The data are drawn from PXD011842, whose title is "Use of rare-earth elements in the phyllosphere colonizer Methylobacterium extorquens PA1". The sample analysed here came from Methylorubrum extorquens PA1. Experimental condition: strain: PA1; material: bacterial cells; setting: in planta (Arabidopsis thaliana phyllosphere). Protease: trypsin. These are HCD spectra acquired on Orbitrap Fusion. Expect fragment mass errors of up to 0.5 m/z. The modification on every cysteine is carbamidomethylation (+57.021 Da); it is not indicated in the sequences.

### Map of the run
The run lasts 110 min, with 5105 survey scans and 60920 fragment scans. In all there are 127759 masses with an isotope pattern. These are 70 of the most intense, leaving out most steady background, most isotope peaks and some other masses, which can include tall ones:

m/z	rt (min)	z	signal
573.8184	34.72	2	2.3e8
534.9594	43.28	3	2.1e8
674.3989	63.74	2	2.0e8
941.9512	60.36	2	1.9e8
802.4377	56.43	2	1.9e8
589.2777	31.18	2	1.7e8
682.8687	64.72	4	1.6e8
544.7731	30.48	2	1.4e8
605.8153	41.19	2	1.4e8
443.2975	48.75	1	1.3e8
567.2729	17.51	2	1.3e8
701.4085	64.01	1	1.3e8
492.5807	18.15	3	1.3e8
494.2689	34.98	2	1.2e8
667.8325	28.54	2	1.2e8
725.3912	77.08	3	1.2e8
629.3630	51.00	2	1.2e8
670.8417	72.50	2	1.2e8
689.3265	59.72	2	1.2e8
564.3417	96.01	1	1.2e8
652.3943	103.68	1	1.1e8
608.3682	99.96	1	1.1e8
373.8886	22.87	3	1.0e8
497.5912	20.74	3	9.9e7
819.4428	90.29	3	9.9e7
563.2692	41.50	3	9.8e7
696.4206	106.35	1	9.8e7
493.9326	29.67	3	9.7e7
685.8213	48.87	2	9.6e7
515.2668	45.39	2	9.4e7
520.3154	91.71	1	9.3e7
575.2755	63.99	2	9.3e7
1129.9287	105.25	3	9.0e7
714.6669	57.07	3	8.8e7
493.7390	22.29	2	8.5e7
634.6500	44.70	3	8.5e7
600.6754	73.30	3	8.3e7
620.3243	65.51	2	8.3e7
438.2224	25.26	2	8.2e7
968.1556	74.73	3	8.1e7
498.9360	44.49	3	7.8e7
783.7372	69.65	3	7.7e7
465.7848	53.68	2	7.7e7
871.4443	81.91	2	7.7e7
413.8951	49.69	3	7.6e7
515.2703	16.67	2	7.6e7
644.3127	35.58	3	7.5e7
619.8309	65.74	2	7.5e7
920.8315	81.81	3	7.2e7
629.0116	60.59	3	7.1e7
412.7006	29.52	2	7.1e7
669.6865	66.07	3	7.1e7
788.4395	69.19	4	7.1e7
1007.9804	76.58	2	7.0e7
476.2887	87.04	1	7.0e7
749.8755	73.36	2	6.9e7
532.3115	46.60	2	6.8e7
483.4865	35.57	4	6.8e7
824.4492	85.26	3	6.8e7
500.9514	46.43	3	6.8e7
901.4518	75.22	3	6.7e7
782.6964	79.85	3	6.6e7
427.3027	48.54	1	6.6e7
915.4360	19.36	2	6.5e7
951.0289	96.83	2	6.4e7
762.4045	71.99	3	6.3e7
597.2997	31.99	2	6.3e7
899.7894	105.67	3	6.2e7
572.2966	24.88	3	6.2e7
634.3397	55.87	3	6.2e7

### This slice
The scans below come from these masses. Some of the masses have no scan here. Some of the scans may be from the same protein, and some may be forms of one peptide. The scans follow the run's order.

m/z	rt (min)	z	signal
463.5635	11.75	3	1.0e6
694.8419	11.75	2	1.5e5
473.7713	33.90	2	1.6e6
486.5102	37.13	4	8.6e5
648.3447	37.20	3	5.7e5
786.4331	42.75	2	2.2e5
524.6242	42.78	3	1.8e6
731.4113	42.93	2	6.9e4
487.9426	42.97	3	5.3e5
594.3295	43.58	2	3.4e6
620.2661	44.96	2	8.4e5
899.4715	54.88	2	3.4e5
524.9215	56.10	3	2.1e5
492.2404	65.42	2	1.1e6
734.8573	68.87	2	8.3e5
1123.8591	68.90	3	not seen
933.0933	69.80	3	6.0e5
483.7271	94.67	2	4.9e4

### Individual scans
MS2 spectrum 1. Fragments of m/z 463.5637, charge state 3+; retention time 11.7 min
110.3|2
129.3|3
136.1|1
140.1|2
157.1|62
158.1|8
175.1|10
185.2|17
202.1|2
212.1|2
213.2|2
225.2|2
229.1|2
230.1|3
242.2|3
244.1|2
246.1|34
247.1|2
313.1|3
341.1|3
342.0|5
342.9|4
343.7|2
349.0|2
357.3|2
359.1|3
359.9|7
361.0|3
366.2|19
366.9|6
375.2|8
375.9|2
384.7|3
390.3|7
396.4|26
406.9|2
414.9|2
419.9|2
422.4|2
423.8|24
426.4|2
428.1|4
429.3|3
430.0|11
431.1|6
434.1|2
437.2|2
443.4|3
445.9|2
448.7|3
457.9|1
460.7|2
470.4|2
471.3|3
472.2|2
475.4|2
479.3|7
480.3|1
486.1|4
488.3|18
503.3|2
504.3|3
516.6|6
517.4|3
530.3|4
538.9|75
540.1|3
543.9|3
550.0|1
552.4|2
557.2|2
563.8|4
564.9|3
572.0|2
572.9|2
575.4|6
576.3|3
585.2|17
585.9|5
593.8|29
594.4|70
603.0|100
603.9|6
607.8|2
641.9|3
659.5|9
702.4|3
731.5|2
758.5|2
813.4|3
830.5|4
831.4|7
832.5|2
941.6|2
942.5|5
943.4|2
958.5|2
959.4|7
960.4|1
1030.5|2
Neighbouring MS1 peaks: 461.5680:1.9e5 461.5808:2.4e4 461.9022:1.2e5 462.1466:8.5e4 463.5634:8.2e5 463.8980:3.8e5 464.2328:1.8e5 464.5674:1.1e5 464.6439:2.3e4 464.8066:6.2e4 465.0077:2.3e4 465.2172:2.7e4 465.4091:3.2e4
Candidate peptides:
* ALQTEDRAEEAR (confident, 99%)
Source protein: Uncharacterized protein (Mchl_1296, B7KQX6, Methylorubrum extorquens)
Ions assigned: 175.1 y1, 246.1 y2, 375.2 y3, 504.3 y4, 575.4 y5, 366.2 y6++, 423.8 y7++, 488.3 y8++, 538.9 y9++, 603.0 y10++, 659.5 y11++, 185.2 b2, 313.1 b3, 607.8 b11++, 593.8 y10-H2O++, 157.1 a2 or y1-H2O, 396.4 y10-H2O+++ or b4-H2O, 576.3 y5 13C

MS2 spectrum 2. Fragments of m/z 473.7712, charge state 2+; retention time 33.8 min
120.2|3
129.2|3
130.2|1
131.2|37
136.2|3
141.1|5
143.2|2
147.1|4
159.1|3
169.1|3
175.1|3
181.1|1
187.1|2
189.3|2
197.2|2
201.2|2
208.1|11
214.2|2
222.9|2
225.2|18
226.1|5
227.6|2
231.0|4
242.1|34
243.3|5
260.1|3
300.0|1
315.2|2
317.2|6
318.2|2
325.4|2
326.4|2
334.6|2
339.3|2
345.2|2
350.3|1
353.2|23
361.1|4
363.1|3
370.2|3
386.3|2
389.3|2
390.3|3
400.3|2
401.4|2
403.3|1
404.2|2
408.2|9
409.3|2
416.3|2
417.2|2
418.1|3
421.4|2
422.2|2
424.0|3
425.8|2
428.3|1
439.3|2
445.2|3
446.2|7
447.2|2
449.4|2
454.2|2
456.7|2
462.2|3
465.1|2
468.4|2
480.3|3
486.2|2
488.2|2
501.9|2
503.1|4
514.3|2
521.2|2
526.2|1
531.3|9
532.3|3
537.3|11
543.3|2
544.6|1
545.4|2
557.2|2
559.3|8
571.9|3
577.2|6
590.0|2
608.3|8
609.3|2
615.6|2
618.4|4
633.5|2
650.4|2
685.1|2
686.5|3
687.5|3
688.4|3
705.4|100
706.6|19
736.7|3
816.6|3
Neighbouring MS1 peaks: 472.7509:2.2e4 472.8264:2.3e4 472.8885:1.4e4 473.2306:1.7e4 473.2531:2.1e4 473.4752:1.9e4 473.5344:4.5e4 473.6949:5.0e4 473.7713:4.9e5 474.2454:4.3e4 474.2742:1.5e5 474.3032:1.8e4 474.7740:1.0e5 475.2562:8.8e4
Candidate peptides:
* LQPAGYGLK (confident, 99%)
Source protein: Uncharacterized protein (Mchl_1296, B7KQX6, Methylorubrum extorquens)
Ions assigned: 147.1 y1, 317.2 y3, 480.3 y4, 537.3 y5, 608.3 y6, 705.4 y7, 353.2 y7++, 242.1 b2, 339.3 b3, 225.2 b2-NH3, 609.3 y6 13C, 706.6 y7 13C

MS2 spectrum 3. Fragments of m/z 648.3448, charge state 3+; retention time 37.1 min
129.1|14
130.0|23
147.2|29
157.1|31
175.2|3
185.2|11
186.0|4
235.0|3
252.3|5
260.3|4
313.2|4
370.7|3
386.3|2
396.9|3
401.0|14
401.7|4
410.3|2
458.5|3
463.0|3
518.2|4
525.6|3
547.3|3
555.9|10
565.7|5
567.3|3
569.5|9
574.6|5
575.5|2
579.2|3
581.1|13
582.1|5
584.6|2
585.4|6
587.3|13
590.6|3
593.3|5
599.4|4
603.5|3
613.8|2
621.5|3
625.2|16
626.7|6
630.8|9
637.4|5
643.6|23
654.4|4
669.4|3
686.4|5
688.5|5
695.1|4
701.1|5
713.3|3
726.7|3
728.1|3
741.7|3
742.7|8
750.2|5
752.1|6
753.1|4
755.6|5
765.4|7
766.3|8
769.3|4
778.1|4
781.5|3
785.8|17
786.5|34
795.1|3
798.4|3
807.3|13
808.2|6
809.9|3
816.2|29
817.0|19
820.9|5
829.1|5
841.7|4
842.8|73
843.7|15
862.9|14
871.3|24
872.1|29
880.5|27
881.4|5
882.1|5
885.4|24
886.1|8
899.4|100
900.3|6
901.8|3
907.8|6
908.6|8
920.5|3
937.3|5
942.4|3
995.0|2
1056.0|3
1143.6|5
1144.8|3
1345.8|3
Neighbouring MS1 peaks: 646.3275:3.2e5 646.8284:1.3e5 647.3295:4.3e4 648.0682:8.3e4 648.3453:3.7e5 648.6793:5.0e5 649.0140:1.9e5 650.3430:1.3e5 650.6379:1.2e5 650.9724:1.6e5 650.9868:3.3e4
Relative to scan 1, this peptide measures about 554.34 Da heavier. The peaks in common include scan 1's b2 and b3. Shifted by that mass, divided by the ion's charge: scan 1's y6++ to 643.6 (y11++ here), y7++ to 701.1 (y12++ here), y8++ to 765.4 (y13++ here), y9++ to 816.2 (y14++ here).
Candidate peptides:
* ALQTEDRAEEARAELIK (confident, 99%)
Source protein: Uncharacterized protein (Mchl_1296, B7KQX6, Methylorubrum extorquens)
Ions assigned: 147.2 y1, 260.3 y2, 401.0 y7++, 643.6 y11++, 701.1 y12++, 765.4 y13++, 816.2 y14++, 587.3 y15+++, 185.2 b2, 313.2 b3, 885.4 b8, 1143.6 b10, 785.8 b14++, 842.8 b15++, 899.4 b16++, 129.1 y1-H2O, 130.0 y1-NH3, 807.3 y14-H2O++, 871.3 y15-H2O++, 157.1 a2

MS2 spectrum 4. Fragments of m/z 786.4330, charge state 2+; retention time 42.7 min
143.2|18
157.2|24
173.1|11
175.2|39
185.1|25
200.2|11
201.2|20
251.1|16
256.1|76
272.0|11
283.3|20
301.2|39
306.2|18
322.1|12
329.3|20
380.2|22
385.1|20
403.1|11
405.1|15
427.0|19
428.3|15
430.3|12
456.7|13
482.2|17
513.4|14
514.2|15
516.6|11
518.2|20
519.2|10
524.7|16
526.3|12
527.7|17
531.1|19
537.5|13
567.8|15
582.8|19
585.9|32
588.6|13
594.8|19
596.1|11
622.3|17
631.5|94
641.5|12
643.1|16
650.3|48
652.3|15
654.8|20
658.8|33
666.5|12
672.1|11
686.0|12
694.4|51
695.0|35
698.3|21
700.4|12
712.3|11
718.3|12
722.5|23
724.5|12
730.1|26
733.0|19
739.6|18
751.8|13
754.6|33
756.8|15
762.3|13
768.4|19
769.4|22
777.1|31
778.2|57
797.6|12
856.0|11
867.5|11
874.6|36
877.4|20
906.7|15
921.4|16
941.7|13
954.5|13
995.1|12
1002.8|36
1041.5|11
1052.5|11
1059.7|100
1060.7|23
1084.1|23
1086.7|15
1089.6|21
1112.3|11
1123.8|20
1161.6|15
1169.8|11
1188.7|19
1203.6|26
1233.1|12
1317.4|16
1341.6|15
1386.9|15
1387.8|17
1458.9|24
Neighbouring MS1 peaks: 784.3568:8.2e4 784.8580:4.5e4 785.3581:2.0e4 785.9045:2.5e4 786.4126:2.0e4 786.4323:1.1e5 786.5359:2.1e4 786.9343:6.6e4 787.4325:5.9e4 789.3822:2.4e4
Candidate peptides:
* IAAEQGKNELLVMR (confident, 99%)
Source protein: Uncharacterized protein (Mchl_1296, B7KQX6, Methylorubrum extorquens)
Ions assigned: 175.2 y1, 306.2 y2, 518.2 y4, 631.5 y5, 874.6 y7, 1002.8 y8, 1059.7 y9, 658.8 y11++, 1387.8 y12, 694.4 y12++, 1458.9 y13, 730.1 y13++, 185.1 b2, 256.1 b3, 385.1 b4, 513.4 b5, 157.2 a2 or y1-H2O, 777.1 parent-H2O++, 1060.7 y9 13C

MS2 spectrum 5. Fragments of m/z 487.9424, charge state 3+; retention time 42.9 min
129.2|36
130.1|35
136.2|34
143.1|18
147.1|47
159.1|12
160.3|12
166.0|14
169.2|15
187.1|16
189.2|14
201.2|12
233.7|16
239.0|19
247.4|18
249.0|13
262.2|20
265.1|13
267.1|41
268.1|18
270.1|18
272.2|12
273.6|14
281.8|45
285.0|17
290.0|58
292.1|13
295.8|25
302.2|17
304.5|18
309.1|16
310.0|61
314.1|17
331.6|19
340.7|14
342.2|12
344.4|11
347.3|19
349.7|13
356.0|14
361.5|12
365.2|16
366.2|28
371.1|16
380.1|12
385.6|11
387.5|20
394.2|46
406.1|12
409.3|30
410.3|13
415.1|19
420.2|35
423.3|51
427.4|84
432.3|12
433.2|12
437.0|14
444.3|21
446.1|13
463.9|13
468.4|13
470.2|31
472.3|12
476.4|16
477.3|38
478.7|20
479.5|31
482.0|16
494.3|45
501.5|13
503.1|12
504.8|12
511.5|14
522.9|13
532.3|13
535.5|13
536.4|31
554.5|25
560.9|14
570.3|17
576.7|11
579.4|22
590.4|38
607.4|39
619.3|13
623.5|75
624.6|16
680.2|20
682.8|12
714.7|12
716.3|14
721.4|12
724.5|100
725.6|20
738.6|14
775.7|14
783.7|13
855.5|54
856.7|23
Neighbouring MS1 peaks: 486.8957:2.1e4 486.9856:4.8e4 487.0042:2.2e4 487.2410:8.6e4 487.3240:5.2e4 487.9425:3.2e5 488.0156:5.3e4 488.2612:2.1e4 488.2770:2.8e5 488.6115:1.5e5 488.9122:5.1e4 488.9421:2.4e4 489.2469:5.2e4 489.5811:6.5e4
Candidate peptides:
* KVHEIMTSLIYK (likely, 65%)
* KVHEIMTSLLYK (unlikely, 35%)
Source protein: Uncharacterized protein (Mchl_1296, B7KQX6, Methylorubrum extorquens)
Ions assigned under the best match: 147.1 y1, 423.3 y3, 536.4 y4, 623.5 y5, 724.5 y6, 855.5 y7, 365.2 b3, 494.3 b4, 607.4 b5, 420.2 b7++, 463.9 b8++, 129.2 y1-H2O, 477.3 b4-NH3, 590.4 b5-NH3, 347.3 b3-H2O or b9+++, 136.2 imm(Y), 624.6 y5 13C, 725.6 y6 13C, 856.7 y7 13C

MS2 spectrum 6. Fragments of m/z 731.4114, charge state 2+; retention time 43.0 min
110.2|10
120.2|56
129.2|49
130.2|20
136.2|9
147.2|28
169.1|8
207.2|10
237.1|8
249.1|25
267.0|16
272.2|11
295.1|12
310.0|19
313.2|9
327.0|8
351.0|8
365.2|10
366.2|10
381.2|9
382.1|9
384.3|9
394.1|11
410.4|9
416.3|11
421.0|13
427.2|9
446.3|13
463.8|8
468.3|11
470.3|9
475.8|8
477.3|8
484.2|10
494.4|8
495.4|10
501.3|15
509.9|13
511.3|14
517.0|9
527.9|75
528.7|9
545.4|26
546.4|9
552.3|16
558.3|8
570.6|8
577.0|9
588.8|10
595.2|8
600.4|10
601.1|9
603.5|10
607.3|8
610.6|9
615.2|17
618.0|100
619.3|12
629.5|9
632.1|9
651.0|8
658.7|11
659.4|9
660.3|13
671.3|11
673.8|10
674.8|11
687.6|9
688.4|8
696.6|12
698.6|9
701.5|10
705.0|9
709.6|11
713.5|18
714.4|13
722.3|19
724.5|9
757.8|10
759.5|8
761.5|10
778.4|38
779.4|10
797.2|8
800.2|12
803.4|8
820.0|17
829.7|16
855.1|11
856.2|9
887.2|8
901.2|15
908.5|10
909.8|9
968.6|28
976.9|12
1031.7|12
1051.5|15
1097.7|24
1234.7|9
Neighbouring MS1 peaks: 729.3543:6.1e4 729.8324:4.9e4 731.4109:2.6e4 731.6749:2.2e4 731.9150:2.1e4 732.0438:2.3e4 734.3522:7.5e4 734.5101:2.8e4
Candidate peptides:
* KVHEIMTSLIYK (likely, 65%)
* KVHEIMTSLLYK (unlikely, 35%)
Source protein: Uncharacterized protein (Mchl_1296, B7KQX6, Methylorubrum extorquens)
Ions assigned under the best match: 147.2 y1, 310.0 y2, 724.5 y6, 968.6 y8, 1097.7 y9, 1234.7 y10, 618.0 y10++, 365.2 b3, 494.4 b4, 607.3 b5, 129.2 y1-H2O, 477.3 b4-NH3, 908.5 b8-H2O, 110.2 imm(H), 136.2 imm(Y)

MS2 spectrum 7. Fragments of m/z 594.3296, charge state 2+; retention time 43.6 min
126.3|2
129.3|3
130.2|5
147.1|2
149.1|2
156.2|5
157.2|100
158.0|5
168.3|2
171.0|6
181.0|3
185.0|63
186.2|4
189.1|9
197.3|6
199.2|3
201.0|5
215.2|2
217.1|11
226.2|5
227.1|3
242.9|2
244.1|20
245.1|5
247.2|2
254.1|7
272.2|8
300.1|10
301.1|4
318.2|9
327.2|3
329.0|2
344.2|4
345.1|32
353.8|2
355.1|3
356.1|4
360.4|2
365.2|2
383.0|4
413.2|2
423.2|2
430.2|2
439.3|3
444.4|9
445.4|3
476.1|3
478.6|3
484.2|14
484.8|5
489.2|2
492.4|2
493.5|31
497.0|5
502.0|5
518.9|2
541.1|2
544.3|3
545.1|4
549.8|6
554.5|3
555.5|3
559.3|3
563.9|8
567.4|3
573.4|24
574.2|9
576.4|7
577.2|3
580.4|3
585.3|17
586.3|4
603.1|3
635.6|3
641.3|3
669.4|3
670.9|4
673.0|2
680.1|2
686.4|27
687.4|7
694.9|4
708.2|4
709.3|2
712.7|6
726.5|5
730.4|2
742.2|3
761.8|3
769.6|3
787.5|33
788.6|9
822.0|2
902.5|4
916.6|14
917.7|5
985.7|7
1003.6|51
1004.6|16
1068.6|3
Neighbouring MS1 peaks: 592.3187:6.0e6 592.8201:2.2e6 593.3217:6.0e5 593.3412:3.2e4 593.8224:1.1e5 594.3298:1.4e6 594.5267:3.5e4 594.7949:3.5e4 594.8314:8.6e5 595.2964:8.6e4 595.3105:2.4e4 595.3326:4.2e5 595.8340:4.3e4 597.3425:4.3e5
Candidate peptides:
* ALSETIEVTPK (confident, 99%)
Source protein: Uncharacterized protein (Mchl_1296, B7KQX6, Methylorubrum extorquens)
Ions assigned: 147.1 y1, 345.1 y3, 444.4 y4, 573.4 y5, 686.4 y6, 787.5 y7, 916.6 y8, 1003.6 y9, 185.0 b2, 272.2 b3, 226.2 y2-H2O, 669.4 y6-NH3, 493.5 y9-H2O++, 254.1 b3-H2O, 484.2 b5-H2O, 726.5 b7-H2O, 157.2 a2, 244.1 y2 or a3, 585.3 parent-H2O++, 445.4 y4 13C, 687.4 y6 13C, 788.6 y7 13C, 917.7 y8 13C, 1004.6 y9 13C

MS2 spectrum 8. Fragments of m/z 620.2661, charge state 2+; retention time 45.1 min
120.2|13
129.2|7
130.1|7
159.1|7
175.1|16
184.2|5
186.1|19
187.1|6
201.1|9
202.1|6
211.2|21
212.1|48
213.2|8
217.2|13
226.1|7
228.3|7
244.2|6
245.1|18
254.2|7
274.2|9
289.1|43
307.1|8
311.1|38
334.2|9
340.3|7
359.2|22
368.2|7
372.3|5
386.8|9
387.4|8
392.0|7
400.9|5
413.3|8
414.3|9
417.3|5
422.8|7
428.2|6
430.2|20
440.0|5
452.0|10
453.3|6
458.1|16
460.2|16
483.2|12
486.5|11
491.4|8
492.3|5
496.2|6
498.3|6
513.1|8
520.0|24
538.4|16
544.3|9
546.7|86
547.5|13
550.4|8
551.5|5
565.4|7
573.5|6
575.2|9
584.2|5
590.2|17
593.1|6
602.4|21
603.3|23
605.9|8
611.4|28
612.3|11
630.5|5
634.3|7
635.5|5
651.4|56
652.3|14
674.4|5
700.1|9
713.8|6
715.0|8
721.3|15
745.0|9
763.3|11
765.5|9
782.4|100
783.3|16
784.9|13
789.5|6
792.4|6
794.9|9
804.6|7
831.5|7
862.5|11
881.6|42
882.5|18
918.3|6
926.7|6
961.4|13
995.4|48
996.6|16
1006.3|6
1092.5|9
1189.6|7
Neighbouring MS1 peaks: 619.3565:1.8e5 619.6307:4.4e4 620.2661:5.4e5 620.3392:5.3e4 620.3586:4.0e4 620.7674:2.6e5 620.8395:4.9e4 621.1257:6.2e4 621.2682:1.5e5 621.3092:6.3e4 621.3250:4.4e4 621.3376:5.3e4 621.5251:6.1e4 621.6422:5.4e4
Candidate peptides:
* FPNVMCSDGGR (confident, 99%)
Source protein: Uncharacterized protein (Mchl_1296, B7KQX6, Methylorubrum extorquens)
Ions assigned: 175.1 y1, 289.1 y3, 491.4 y5, 651.4 y6, 782.4 y7, 881.6 y8, 995.4 y9, 498.3 y9++, 1092.5 y10, 546.7 y10++, 245.1 b2, 359.2 b3, 458.1 b4, 634.3 y6-NH3, 217.2 a2, 430.2 a4, 611.4 parent-H2O++, 652.3 y6 13C, 783.3 y7 13C, 882.5 y8 13C

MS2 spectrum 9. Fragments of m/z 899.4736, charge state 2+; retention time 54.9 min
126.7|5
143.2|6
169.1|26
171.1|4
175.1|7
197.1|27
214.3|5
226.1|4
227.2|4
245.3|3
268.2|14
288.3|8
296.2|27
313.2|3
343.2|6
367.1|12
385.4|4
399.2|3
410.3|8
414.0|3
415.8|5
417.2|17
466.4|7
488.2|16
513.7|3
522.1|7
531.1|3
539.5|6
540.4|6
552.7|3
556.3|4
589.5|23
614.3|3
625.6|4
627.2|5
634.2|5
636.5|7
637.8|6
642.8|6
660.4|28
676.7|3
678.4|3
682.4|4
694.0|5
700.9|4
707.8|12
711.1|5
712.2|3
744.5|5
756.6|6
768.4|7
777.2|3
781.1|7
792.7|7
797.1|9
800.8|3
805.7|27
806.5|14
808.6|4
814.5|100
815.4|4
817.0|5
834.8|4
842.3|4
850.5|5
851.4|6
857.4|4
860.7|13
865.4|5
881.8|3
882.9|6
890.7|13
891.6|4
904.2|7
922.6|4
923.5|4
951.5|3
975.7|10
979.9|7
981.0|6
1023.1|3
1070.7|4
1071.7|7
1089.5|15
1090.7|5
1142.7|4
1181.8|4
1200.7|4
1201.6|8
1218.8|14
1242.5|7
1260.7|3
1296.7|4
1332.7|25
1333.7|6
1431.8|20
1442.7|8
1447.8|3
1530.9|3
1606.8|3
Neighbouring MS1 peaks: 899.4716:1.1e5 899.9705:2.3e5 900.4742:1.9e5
Candidate peptides:
* AVPVVNENDTVATAEIR (confident, 99%)
Source protein: Glutamate 5-kinase (proB, A0AAX3WBN0, Methylorubrum extorquens)
Ions assigned: 175.1 y1, 288.3 y2, 417.2 y3, 488.2 y4, 589.5 y5, 660.4 y6, 860.7 y8, 975.7 y9, 1089.5 y10, 1218.8 y11, 1332.7 y12, 1431.8 y13, 1530.9 y14, 814.5 y15++, 171.1 b2, 268.2 b3, 367.1 b4, 466.4 b5, 1071.7 y10-H2O, 1200.7 y11-H2O, 1201.6 y11-NH3, 1606.8 b16-NH3, 143.2 a2, 805.7 y15-H2O++ or b8-H2O, 890.7 parent-H2O++, 1090.7 y10 13C, 1333.7 y12 13C

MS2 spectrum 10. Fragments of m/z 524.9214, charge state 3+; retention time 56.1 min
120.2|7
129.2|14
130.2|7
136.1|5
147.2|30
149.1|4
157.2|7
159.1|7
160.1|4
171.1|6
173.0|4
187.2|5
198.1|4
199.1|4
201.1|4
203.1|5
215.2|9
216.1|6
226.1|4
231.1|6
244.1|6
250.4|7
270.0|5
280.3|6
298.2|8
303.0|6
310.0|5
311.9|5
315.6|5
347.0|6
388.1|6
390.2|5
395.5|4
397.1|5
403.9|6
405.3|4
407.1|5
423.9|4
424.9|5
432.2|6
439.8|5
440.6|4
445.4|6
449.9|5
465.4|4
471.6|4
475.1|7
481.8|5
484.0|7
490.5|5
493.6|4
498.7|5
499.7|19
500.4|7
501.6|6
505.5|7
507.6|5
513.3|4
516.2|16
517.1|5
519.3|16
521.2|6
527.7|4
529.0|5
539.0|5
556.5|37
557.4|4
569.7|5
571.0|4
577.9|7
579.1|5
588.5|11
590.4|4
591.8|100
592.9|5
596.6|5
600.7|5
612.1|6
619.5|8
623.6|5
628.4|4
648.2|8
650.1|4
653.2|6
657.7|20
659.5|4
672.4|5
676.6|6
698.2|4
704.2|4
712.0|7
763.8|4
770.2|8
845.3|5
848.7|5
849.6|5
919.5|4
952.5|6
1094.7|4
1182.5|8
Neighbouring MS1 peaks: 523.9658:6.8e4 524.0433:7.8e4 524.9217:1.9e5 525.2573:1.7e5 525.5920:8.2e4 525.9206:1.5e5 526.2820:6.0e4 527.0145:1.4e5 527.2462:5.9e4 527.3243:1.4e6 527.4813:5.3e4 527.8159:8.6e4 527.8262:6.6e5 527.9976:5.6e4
Candidate peptides:
* TEMIHRDDLAMIGA (confident, 99%)
Source protein: Glutamate 5-kinase (proB, A0AAX3WBN0, Methylorubrum extorquens)
Ions assigned: 147.2 y2, 231.1 b2, 475.1 b4, 499.7 b8++, 556.5 b9++, 1182.5 b10, 591.8 b10++, 657.7 b11++, 129.2 y2-H2O, 648.2 b11-H2O++, 203.1 a2, 519.3 parent-H2O+++

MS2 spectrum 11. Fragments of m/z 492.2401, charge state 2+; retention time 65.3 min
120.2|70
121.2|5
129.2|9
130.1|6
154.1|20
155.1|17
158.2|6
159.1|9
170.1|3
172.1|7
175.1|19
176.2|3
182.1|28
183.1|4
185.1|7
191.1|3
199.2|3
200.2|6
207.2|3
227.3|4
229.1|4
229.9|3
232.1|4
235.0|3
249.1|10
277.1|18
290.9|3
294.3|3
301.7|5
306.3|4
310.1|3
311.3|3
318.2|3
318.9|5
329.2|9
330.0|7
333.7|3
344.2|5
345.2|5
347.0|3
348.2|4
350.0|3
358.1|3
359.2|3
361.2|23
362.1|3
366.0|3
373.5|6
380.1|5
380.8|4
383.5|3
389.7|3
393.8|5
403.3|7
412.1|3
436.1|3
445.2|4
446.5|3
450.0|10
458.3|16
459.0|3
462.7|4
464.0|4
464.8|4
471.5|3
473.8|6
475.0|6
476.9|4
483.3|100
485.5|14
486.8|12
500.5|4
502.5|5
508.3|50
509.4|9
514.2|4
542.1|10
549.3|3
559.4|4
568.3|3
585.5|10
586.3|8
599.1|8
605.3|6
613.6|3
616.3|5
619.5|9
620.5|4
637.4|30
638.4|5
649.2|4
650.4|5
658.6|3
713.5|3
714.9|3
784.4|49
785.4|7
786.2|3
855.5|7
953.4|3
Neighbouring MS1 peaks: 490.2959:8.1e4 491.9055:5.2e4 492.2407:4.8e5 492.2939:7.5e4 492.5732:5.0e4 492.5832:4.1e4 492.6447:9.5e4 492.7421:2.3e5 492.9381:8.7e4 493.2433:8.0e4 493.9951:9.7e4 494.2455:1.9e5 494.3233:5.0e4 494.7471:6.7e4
Candidate peptides:
* QAFEFWR (confident, 99%)
Source protein: Uncharacterized protein (Mchl_1296, B7KQX6, Methylorubrum extorquens)
Ions assigned: 175.1 y1, 361.2 y2, 508.3 y3, 637.4 y4, 784.4 y5, 855.5 y6, 200.2 b2, 158.2 y1-NH3, 182.1 b2-H2O, 329.2 b3-H2O, 458.3 b4-H2O, 605.3 b5-H2O, 172.1 a2, 483.3 parent-H2O++, 120.2 imm(F), 159.1 imm(W), 362.1 y2 13C, 509.4 y3 13C, 638.4 y4 13C, 785.4 y5 13C

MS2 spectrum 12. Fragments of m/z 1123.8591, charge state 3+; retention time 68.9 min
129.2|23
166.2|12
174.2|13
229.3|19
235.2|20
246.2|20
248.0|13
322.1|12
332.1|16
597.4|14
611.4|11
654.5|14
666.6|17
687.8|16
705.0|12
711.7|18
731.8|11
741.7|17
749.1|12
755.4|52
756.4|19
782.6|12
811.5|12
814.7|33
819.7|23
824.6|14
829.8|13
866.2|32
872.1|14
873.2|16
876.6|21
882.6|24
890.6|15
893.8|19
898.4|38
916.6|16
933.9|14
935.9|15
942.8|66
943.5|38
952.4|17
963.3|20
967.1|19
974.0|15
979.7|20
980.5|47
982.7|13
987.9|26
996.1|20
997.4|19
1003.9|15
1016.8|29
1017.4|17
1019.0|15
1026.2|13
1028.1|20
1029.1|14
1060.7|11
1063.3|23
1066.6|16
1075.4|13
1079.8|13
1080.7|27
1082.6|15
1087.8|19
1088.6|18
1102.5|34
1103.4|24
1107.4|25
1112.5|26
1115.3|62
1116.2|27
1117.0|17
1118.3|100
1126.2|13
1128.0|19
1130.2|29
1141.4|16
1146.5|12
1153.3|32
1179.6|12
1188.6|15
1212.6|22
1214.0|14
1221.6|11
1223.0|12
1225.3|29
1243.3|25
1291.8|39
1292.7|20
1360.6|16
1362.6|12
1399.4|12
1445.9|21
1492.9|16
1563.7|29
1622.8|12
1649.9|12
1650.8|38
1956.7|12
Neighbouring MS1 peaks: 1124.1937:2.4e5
Candidate peptides: no reliable match

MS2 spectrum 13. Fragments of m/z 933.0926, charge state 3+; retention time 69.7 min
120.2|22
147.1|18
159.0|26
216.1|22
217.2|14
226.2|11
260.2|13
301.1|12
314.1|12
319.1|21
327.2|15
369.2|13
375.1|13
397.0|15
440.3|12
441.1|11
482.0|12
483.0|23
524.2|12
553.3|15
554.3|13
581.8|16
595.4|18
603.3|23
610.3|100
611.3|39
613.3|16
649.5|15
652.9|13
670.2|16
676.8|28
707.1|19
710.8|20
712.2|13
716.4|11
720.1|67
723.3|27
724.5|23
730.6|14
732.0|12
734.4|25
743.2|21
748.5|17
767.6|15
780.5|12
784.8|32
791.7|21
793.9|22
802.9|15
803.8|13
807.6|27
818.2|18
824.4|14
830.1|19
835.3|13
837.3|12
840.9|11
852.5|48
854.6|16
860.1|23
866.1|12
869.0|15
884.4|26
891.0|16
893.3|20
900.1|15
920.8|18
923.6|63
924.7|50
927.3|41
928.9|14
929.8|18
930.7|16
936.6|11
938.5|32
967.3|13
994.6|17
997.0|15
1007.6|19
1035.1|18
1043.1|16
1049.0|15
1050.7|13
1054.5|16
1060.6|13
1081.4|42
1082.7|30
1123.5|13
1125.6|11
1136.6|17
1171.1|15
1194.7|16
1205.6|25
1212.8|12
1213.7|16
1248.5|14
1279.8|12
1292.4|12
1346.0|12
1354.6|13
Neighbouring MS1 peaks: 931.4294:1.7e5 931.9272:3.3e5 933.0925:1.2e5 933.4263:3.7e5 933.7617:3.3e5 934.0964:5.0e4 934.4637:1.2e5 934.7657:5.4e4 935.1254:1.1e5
Candidate peptides:
* TNPQTEHELGDESFMSAAELGAYTAK (confident, 99%)
Source protein: Uncharacterized protein (Mchl_1296, B7KQX6, Methylorubrum extorquens)
Ions assigned: 147.1 y1, 319.1 y3, 553.3 y5, 610.3 y6, 723.3 y7, 852.5 y8, 923.6 y9, 994.6 y10, 1081.4 y11, 216.1 b2, 441.1 b4, 720.1 b13++, 524.2 b5-H2O, 784.8 b14-H2O++ or b14-NH3++, 927.3 parent-H2O+++, 120.2 imm(F), 611.3 y6 13C

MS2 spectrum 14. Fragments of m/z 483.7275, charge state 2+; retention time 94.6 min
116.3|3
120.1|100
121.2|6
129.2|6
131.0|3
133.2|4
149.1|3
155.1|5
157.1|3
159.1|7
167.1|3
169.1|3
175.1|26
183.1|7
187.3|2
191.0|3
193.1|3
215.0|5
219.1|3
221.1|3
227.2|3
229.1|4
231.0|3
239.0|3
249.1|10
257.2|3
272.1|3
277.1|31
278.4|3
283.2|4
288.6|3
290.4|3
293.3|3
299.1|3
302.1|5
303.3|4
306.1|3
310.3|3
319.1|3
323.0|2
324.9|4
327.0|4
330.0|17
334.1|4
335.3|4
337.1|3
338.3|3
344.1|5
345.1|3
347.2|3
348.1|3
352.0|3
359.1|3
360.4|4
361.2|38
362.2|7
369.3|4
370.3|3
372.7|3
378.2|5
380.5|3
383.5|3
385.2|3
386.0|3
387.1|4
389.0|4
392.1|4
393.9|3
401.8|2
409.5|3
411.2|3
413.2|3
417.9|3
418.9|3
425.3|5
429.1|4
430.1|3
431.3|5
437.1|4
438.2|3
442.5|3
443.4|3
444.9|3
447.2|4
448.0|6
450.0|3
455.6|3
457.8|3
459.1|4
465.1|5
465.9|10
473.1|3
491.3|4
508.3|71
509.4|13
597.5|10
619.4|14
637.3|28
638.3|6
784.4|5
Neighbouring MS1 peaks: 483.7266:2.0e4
Relative to scan 11, this peptide measures about 17.03 Da lighter. Shared peaks include that scan's y1, y2, y3, y4 and y5. Shifted by that mass: that scan's b2 to 183.1.
Candidate peptides:
* [Gln->pyro-Glu]-QAFEFWR (confident, 99%)
Source protein: Uncharacterized protein (Mchl_1296, B7KQX6, Methylorubrum extorquens)
Ions assigned: 175.1 y1, 361.2 y2, 508.3 y3, 637.3 y4, 784.4 y5, 183.1 b2, 330.0 b3, 459.1 b4, 157.1 y1-H2O, 619.4 y4-H2O, 155.1 a2, 120.1 imm(F), 159.1 imm(W), 362.2 y2 13C, 509.4 y3 13C, 638.3 y4 13C

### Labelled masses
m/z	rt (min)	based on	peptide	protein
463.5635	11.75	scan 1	ALQTEDRAEEAR	Uncharacterized protein (B7KQX6)
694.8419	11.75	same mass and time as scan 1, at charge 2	ALQTEDRAEEAR	Uncharacterized protein (B7KQX6)
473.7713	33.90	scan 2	LQPAGYGLK	Uncharacterized protein (B7KQX6)
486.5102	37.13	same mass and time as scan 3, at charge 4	ALQTEDRAEEARAELIK	Uncharacterized protein (B7KQX6)
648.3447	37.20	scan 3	ALQTEDRAEEARAELIK	Uncharacterized protein (B7KQX6)
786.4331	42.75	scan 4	IAAEQGKNELLVMR	Uncharacterized protein (B7KQX6)
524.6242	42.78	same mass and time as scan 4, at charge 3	IAAEQGKNELLVMR	Uncharacterized protein (B7KQX6)
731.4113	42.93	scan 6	KVHEIMTSLIYK (I or L uncertain)	Uncharacterized protein (B7KQX6)
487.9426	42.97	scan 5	KVHEIMTSLIYK (I or L uncertain)	Uncharacterized protein (B7KQX6)
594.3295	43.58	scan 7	ALSETIEVTPK	Uncharacterized protein (B7KQX6)
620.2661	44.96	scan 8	FPNVMCSDGGR	Uncharacterized protein (B7KQX6)
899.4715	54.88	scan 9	AVPVVNENDTVATAEIR	proB
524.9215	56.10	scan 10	TEMIHRDDLAMIGA	proB
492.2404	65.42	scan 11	QAFEFWR	Uncharacterized protein (B7KQX6)
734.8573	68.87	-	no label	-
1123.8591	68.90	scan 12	no label	-
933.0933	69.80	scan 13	TNPQTEHELGDESFMSAAELGAYTAK	Uncharacterized protein (B7KQX6)
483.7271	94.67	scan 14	[Gln->pyro-Glu]-QAFEFWR	Uncharacterized protein (B7KQX6)

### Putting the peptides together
- Scans 1, 2, 3, 4, 5, 6, 7, 8, 11, 13 and 14: 9 peptides of Uncharacterized protein (Mchl_1296, B7KQX6, Methylorubrum extorquens). These scans cover residues 6-31, 37-76, 79-103, 122-128 and 131-139 of its 164 residues.
- Scans 9 and 10: 2 peptides of Glutamate 5-kinase (proB, A0AAX3WBN0, Methylorubrum extorquens). These scans cover residues 138-154 and 364-377 of its 377 residues.